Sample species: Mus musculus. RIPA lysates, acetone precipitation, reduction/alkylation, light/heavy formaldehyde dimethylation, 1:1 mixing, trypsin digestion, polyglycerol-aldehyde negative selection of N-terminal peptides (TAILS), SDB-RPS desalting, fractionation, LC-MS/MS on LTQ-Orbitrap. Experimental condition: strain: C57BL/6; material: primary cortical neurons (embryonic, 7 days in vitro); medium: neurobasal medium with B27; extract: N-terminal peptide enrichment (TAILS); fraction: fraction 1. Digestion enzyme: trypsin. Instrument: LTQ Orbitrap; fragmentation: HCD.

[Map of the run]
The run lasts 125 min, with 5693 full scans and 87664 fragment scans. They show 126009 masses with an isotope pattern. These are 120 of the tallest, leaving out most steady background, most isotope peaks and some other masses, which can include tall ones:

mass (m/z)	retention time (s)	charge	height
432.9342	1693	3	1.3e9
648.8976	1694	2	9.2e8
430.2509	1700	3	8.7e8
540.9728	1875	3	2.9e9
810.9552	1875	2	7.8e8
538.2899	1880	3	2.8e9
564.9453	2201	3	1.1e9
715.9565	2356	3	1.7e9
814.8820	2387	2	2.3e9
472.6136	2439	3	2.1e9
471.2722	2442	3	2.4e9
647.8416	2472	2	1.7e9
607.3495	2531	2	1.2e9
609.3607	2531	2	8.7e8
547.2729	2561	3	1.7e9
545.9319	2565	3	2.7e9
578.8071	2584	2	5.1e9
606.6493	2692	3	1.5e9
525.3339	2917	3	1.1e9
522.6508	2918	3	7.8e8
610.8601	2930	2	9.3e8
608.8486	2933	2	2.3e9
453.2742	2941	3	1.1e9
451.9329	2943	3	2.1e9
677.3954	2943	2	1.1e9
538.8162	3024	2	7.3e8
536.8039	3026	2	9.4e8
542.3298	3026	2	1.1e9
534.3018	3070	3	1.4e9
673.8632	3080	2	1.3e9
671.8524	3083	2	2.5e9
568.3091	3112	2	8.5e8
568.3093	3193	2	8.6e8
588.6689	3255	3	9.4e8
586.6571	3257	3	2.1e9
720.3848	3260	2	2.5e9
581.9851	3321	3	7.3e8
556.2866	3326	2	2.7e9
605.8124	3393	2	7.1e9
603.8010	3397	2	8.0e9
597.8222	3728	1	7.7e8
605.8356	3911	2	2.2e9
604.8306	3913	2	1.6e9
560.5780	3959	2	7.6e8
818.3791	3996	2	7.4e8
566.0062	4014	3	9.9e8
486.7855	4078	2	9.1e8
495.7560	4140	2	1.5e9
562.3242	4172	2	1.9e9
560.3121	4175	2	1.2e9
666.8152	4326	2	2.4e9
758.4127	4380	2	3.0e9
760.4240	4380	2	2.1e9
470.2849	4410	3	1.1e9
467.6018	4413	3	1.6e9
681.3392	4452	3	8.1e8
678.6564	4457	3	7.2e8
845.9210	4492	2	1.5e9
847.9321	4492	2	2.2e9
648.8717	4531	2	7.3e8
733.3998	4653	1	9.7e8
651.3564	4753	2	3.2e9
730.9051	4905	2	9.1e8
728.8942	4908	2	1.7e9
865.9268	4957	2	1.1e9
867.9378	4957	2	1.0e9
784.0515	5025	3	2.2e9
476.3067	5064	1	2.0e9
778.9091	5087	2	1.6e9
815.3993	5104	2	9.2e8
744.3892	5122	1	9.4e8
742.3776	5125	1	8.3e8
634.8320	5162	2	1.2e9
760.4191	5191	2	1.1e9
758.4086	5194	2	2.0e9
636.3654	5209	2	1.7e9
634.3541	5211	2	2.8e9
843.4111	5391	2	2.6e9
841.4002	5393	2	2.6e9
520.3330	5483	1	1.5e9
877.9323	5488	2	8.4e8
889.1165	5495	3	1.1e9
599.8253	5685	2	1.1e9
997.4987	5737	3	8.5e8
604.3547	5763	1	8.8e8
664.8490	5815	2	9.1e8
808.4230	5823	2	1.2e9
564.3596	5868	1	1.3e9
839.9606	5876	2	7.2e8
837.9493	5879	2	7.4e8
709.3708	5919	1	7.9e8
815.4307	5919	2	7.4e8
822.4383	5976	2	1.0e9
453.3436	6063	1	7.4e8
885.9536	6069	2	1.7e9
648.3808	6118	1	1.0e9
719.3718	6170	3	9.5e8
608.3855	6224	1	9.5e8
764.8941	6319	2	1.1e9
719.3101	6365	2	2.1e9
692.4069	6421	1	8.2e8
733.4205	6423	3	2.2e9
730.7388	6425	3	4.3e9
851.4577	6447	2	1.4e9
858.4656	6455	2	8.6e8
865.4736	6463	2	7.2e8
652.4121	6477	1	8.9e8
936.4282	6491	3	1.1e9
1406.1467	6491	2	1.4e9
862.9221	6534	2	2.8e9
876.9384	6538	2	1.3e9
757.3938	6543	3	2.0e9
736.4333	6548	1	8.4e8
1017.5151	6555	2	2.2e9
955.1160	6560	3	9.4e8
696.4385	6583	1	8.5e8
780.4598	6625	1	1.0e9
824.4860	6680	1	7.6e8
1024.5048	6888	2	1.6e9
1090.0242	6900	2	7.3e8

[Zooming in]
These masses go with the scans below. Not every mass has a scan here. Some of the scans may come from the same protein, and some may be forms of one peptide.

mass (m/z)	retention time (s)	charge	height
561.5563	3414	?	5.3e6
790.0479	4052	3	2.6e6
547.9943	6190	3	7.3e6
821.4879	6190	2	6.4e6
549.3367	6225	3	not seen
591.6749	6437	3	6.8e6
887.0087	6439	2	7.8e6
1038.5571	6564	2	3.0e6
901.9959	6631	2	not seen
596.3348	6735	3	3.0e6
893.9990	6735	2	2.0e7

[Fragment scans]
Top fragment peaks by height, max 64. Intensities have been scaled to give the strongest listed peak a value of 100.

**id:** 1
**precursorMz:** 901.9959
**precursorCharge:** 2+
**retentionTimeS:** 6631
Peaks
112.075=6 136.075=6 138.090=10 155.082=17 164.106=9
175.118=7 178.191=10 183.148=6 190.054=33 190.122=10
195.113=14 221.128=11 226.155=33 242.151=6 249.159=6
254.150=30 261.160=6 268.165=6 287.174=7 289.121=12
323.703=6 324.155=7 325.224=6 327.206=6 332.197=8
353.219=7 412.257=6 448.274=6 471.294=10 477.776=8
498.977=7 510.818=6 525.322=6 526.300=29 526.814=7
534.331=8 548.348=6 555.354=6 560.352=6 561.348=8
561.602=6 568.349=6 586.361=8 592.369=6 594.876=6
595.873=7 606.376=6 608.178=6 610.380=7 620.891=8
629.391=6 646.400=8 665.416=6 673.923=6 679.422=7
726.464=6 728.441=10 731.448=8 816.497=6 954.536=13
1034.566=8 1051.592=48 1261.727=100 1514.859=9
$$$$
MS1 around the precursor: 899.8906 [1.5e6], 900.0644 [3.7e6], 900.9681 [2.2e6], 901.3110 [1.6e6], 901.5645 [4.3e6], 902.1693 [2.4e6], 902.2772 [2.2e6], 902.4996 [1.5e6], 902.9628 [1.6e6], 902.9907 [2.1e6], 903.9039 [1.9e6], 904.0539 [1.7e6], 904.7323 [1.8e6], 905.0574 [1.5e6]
Peak labels:
- 175.118: y1
- 190.054: b1
- 254.150: VPG internal
- 289.121: b2
- 324.155: PPE internal
- 353.219: VPGV internal
- 477.776: y8²⁺
- 526.300: y9²⁺
- 728.441: y6
- 954.536: y8
- 1034.566: y9-NH3
- 1051.592: y9
- 1261.727: y11
- 1514.859: y14
Best hit: (ac)-M(ox)VPGVPLPPEIQLAQR
Probability: 0.90
Competing matches: -
Protein: Ribosomal RNA processing protein 1 homolog A (Rrp1, P56183)

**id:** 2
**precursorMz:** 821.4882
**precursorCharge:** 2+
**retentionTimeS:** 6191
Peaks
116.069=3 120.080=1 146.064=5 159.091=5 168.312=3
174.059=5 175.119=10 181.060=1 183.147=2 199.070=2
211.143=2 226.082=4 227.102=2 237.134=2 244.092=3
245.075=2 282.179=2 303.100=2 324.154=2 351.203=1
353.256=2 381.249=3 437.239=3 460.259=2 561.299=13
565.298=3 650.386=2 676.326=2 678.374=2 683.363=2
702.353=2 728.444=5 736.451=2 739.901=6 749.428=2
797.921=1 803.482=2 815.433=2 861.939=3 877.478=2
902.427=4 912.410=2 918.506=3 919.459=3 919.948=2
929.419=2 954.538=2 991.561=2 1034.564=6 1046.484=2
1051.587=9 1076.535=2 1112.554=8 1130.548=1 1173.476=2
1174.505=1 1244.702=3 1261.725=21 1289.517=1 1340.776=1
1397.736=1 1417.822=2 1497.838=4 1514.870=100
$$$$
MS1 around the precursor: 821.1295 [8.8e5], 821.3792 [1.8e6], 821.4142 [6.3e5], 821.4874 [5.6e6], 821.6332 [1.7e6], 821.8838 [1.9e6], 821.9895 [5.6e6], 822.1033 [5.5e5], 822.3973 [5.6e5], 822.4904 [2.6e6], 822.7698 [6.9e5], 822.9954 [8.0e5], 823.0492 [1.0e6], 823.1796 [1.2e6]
Relative to scan 1, this peptide measures about 161.02 Da lighter. Shared peaks include that scan's y1, y6, y8, y9, y11 and y14.
Peak labels:
- 175.119: y1
- 211.143: PL internal
- 227.102: PE internal
- 282.179: b3
- 324.154: PPE internal
- 351.203: PGVP internal
- 353.256: a4
- 381.249: b4
- 437.239: LPPE internal
- 565.298: PPEIQ internal
- 728.444: y6
- 749.428: y14-NH3²⁺
- 954.538: y8
- 1034.564: y9-NH3
- 1051.587: y9
- 1244.702: y11-NH3
- 1261.725: y11
- 1417.822: y13
- 1497.838: y14-NH3
- 1514.870: y14
Best hit: (me2)-VPGVPLPPEIQLAQR
Probability: 0.90
Competing matches: -
Protein: Ribosomal RNA processing protein 1 homolog A (Rrp1, P56183)

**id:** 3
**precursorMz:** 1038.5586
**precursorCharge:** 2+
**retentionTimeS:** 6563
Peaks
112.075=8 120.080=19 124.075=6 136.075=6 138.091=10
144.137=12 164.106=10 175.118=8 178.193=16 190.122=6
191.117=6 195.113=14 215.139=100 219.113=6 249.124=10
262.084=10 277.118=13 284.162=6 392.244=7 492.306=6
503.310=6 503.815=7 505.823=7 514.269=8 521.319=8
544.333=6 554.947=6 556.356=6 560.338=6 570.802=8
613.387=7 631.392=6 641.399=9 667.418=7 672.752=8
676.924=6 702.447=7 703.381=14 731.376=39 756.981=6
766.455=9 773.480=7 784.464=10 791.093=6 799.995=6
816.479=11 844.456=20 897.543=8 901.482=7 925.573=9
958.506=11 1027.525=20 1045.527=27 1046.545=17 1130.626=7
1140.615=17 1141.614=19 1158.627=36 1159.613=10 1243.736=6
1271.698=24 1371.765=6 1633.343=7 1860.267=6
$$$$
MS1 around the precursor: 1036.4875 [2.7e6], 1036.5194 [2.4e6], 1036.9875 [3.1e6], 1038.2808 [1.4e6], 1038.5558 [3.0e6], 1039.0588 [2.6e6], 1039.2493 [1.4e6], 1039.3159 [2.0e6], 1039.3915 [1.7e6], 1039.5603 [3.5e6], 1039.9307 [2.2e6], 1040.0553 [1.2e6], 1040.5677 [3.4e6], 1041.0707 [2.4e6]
Peak labels:
- 120.080: immonium F
- 191.117: AF-CO internal
- 215.139: y2
- 219.113: AF internal
- 249.124: FE-CO internal
- 262.084: b2
- 277.118: FE internal
- 284.162: y3-H2O
- 514.269: b10-H2O²⁺
- 570.802: b11-H2O²⁺
- 703.381: a6
- 731.376: b6
- 844.456: b7
- 901.482: b8
- 958.506: b9
- 1027.525: b10-H2O
- 1045.527: b10
- 1130.626: a11
- 1140.615: b11-H2O
- 1141.614: b11-NH3
- 1158.627: b11
- 1271.698: b12
Best hit: TC(cam)IAE(me)K(me)LGGSLIVAFEGSPV
Probability: 0.40
Competing matches: -
Protein: Destrin (Dstn, Q9R0P5), if the peptide is right

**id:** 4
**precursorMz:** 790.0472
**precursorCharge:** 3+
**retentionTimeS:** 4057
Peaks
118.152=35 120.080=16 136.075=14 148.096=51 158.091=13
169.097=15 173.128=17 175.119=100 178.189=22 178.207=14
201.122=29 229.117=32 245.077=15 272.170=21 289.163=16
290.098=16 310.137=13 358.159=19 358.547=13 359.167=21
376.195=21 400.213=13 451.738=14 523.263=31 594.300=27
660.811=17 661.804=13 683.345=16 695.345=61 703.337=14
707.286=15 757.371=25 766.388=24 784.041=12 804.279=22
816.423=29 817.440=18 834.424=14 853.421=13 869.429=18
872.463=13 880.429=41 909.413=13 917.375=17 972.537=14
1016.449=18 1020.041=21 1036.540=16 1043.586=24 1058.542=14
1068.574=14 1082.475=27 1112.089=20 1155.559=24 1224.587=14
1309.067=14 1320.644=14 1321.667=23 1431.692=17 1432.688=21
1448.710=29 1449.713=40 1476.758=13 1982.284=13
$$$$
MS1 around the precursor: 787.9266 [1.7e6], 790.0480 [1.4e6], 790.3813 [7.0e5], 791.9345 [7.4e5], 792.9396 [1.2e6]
Peak labels: none
Best hit: no peptide assigned

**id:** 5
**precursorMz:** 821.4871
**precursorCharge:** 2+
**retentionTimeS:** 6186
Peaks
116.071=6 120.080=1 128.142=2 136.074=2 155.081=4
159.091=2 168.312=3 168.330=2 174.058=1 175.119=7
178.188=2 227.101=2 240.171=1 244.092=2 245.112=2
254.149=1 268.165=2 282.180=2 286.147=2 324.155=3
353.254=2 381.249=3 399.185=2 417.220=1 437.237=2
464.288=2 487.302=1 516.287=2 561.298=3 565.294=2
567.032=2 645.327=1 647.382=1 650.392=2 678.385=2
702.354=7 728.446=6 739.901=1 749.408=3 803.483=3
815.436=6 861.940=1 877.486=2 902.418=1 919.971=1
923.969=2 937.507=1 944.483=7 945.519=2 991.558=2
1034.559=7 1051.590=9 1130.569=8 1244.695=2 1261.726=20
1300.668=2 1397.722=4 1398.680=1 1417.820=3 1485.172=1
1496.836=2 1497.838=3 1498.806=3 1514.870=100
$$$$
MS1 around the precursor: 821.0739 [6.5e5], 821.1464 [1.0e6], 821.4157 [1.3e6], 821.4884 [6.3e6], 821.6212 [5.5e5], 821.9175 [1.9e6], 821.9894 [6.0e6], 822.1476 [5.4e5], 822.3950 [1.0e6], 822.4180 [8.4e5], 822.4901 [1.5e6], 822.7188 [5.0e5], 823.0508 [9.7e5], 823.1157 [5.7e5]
Same precursor as scan 2 and at about the same time. The peaks in common include scan 2's b3, b4, y1, y6, y9, y11, y13 and y14.
Peak labels:
- 155.081: PG internal
- 175.119: y1
- 227.101: PE internal
- 254.149: PGV internal
- 282.180: b3
- 286.147: y2-NH3
- 324.155: PPE internal
- 353.254: a4
- 381.249: b4
- 437.237: LPPE internal
- 464.288: PGVPL internal
- 487.302: y4
- 565.294: PPEIQ internal
- 678.385: PPEIQL internal
- 728.446: y6
- 937.507: y8-NH3
- 1034.559: y9-NH3
- 1051.590: y9
- 1244.695: y11-NH3
- 1261.726: y11
- 1417.820: y13
- 1497.838: y14-NH3
- 1514.870: y14
Best hit: (me2)-VPGVPLPPEIQLAQR
Probability: 0.90
Competing matches: -
Protein: Ribosomal RNA processing protein 1 homolog A (Rrp1, P56183)

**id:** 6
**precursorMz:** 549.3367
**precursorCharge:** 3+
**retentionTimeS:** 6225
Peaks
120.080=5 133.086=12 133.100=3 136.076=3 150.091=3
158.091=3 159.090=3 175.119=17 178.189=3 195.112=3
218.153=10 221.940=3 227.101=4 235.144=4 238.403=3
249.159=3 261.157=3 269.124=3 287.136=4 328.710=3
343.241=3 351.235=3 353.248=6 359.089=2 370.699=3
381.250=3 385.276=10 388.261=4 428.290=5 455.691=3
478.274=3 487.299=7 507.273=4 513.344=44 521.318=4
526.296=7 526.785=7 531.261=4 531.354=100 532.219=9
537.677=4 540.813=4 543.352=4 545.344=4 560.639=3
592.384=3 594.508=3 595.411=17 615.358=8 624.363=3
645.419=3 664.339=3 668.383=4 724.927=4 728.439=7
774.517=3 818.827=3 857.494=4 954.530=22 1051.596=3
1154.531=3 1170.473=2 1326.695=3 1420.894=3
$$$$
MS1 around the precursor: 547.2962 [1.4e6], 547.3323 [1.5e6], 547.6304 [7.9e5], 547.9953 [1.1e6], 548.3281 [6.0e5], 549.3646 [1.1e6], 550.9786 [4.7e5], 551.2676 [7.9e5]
Compared with scan 2, the neutral mass is about 4.03 Da heavier. The peaks in common include scan 2's y1, y6, y8 and y9. Moved by the same mass: that scan's b4 to 385.276.
Peak labels:
- 158.091: y1-NH3
- 175.119: y1
- 385.276: b4
- 487.299: y4
- 526.296: y9²⁺
- 595.411: b6
- 615.358: y5
- 728.439: y6
- 857.494: y7
- 954.530: y8
- 1051.596: y9
Best hit: (me2+4)-VPGVPLPPEIQLAQR
Probability: 0.90
Competing matches: -
Protein: Ribosomal RNA processing protein 1 homolog A (Rrp1, P56183)

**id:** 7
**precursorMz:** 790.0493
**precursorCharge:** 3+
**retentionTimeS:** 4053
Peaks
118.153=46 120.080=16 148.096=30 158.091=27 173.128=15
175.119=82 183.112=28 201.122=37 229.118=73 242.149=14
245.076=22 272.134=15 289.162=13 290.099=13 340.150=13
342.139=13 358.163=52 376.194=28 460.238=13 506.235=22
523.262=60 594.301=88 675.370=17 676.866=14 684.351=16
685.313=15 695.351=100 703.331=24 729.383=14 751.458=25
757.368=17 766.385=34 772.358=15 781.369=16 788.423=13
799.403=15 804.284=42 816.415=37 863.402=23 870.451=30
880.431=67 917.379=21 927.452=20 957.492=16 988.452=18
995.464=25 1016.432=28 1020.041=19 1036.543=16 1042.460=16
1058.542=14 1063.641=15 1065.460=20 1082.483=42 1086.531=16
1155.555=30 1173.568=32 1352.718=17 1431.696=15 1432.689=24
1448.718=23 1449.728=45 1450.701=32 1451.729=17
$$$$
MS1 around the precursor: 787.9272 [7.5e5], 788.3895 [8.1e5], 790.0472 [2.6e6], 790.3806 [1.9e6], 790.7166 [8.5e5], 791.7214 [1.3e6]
Peak labels:
- 120.080: immonium F
- 158.091: y1-NH3
- 175.119: y1
- 201.122: a2
- 229.118: b2
- 242.149: LQ internal
- 245.076: DE internal
- 272.134: y2-NH3
- 289.162: y2
- 340.150: b3-H2O
- 358.163: b3
- 376.194: y3
- 460.238: K(me2)SES internal
- 506.235: y4-NH3
- 523.262: y4
- 594.301: y5
- 695.351: y6
- 766.385: y7
- 863.402: y8-NH3
- 870.451: b7
- 880.431: y8
- 957.492: b8
- 988.452: b18-NH3²⁺
- 995.464: y9
- 1058.542: a9
- 1065.460: y10-NH3
- 1082.483: y10
- 1086.531: b9
- 1155.555: b10-H2O
- 1173.568: b10
Best hit: LDELQDK(me2)SESLSDNATAFSNR
Probability: 0.85
Competing matches: -
Protein: Vesicle-associated membrane protein 4 (Vamp4, O70480)

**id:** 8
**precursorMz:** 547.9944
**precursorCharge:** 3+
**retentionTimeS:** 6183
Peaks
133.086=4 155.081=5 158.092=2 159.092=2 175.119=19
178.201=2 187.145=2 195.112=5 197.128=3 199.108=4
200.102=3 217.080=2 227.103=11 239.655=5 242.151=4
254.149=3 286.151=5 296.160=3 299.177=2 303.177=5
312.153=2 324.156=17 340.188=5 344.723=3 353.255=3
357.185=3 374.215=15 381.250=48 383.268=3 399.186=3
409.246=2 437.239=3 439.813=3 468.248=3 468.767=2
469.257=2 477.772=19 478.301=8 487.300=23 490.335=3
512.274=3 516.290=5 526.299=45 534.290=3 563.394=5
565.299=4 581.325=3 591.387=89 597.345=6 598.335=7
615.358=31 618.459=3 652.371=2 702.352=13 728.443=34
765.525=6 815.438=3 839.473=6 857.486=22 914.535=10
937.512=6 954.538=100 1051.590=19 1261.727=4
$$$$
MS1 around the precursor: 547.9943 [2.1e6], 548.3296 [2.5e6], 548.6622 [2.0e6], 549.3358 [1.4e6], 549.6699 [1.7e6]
Same neutral mass as scan 2, at another charge and at about the same time. The peaks in common include that scan's b4, y1, y6, y8, y9 and y11.
Peak labels:
- 155.081: PG internal
- 158.092: y1-NH3
- 175.119: y1
- 195.112: PP internal
- 197.128: VP internal
- 199.108: PE-CO internal
- 200.102: AQ internal
- 227.103: PE internal
- 242.151: IQ internal
- 254.149: PGV internal
- 286.151: y2-NH3
- 303.177: y2
- 324.156: PPE internal
- 340.188: PEI internal
- 353.255: a4
- 357.185: y3-NH3
- 374.215: y3
- 381.250: b4
- 437.239: LPPE internal
- 468.248: PEIQ internal
- 468.767: y8-H2O²⁺
- 469.257: y8-NH3²⁺
- 477.772: y8²⁺
- 478.301: b5
- 487.300: y4
- 526.299: y9²⁺
- 534.290: PLPPE internal
- 563.394: a6
- 565.299: PPEIQ internal
- 581.325: PEIQL internal
- 591.387: b6
- 598.335: y5-NH3
- 615.358: y5
- 652.371: PEIQLA internal
- 728.443: y6
- 839.473: y7-H2O
- 857.486: y7
- 914.535: b9
- 937.512: y8-NH3
- 954.538: y8
- 1051.590: y9
- 1261.727: y11
Best hit: (me2)-VPGVPLPPEIQLAQR
Probability: 0.90
Competing matches: -
Protein: Ribosomal RNA processing protein 1 homolog A (Rrp1, P56183)

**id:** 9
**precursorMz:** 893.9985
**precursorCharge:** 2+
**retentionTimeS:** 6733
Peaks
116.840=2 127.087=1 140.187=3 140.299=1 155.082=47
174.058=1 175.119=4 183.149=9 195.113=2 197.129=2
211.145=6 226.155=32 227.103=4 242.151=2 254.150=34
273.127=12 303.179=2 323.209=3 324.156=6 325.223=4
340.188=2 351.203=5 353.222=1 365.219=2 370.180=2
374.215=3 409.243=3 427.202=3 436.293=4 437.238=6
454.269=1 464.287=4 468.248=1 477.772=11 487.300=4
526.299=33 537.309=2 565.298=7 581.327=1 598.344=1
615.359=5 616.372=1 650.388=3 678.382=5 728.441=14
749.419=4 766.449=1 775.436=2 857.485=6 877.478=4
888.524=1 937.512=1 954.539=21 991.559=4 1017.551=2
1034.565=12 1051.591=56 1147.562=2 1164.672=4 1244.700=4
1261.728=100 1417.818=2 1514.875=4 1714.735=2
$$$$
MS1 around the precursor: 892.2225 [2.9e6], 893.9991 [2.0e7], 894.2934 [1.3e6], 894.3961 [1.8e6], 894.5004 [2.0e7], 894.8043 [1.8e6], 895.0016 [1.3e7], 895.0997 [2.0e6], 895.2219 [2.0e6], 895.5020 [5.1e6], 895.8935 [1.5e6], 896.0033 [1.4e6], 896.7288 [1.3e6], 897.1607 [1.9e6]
Compared with scan 1, this peptide measures about 15.99 Da lighter. Recurring here: that scan's y1, y6, y8, y8²⁺, y9, y9²⁺, y11 and y14. Moved by the same mass: scan 1's b1 to 174.058, b2 to 273.127.
Peak labels:
- 127.087: PG-CO internal
- 155.082: PG internal
- 174.058: b1
- 175.119: y1
- 183.149: PL-CO internal
- 195.113: PP internal
- 197.129: VP internal
- 211.145: PL internal
- 227.103: PE internal
- 242.151: IQ internal
- 254.150: VPG internal
- 273.127: b2
- 303.179: y2
- 324.156: PPE internal
- 340.188: PEI internal
- 351.203: PGVP internal
- 353.222: VPGV internal
- 370.180: b3
- 374.215: y3
- 427.202: b4
- 437.238: LPPE internal
- 464.287: PGVPL internal
- 468.248: PEIQ internal
- 477.772: y8²⁺
- 487.300: y4
- 526.299: y9²⁺
- 565.298: PPEIQ internal
- 581.327: PEIQL internal
- 615.359: y5
- 678.382: PPEIQL internal
- 728.441: y6
- 749.419: y14-NH3²⁺
- 857.485: y7
- 937.512: y8-NH3
- 954.539: y8
- 1034.565: y9-NH3
- 1051.591: y9
- 1164.672: y10
- 1244.700: y11-NH3
- 1261.728: y11
- 1417.818: y13
- 1514.875: y14
Best hit: (ac)-MVPGVPLPPEIQLAQR
Probability: 0.99
Competing matches: -
Protein: Ribosomal RNA processing protein 1 homolog A (Rrp1, P56183)

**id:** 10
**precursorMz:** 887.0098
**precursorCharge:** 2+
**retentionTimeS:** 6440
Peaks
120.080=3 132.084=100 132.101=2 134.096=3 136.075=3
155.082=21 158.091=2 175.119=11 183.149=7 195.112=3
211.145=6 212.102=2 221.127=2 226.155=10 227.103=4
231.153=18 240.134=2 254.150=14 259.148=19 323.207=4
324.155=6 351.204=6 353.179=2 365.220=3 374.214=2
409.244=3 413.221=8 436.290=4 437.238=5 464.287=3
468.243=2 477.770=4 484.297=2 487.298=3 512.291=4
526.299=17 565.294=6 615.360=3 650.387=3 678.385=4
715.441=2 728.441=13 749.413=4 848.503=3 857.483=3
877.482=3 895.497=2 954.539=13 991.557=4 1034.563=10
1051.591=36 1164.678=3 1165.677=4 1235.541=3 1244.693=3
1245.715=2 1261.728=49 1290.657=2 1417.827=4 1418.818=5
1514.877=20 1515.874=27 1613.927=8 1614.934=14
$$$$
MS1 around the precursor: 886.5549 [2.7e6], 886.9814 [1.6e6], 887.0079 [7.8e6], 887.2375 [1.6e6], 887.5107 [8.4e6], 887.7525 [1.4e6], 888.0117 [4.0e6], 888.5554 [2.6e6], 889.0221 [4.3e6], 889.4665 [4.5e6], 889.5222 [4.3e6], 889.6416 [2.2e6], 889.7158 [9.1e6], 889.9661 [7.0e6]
Relative to scan 2, this peptide measures about 131.04 Da heavier. Recurring here: that scan's y1, y6, y8, y9, y11, y13 and y14. Shifted by that mass: scan 2's b3 to 413.221 (b4 here), b4 to 512.291 (b5 here).
Peak labels:
- 132.084: a1
- 155.082: PG internal
- 158.091: y1-NH3
- 175.119: y1
- 183.149: PL-CO internal
- 195.112: PP internal
- 211.145: PL internal
- 227.103: PE internal
- 231.153: a2
- 254.150: VPG internal
- 259.148: b2
- 324.155: PPE internal
- 351.204: PGVP internal
- 374.214: y3
- 413.221: b4
- 437.238: LPPE internal
- 464.287: PGVPL internal
- 468.243: PEIQ internal
- 477.770: y8²⁺
- 484.297: a5
- 487.298: y4
- 512.291: b5
- 526.299: y9²⁺
- 615.360: y5
- 678.385: PPEIQL internal
- 728.441: y6
- 857.483: y7
- 954.539: y8
- 1034.563: y9-NH3
- 1051.591: y9
- 1164.678: y10
- 1165.677: y10 13C
- 1244.693: y11-NH3
- 1261.728: y11
- 1417.827: y13
- 1418.818: y13 13C
- 1514.877: y14
- 1515.874: y14 13C
- 1613.927: y15
- 1614.934: y15 13C
Best hit: (me2)-MVPGVPLPPEIQLAQR
Probability: 0.90
Competing matches: -
Protein: Ribosomal RNA processing protein 1 homolog A (Rrp1, P56183)

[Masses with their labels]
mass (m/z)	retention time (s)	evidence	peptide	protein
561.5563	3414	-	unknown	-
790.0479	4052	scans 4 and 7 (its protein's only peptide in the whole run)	LDELQDK(me2)SESLSDNATAFSNR	Vamp4 (rests on one peptide)
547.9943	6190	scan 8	(me2)-VPGVPLPPEIQLAQR	Rrp1
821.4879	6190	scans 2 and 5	(me2)-VPGVPLPPEIQLAQR	Rrp1
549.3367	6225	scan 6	(me2+4)-VPGVPLPPEIQLAQR	Rrp1
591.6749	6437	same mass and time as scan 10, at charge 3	(me2)-MVPGVPLPPEIQLAQR	Rrp1
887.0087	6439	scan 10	(me2)-MVPGVPLPPEIQLAQR	Rrp1
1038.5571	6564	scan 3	TC(cam)IAE(me)K(me)LGGSLIVAFEGSPV (only a guess)	Dstn, if the peptide is right
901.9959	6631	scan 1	(ac)-M(ox)VPGVPLPPEIQLAQR	Rrp1
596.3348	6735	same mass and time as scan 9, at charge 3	(ac)-MVPGVPLPPEIQLAQR	Rrp1
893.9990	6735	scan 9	(ac)-MVPGVPLPPEIQLAQR	Rrp1

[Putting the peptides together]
- Scans 1, 2, 5, 6, 8, 9 and 10: 2 peptides of Ribosomal RNA processing protein 1 homolog A (Rrp1, P56183). These scans cover residues 1-16 of its 494 residues.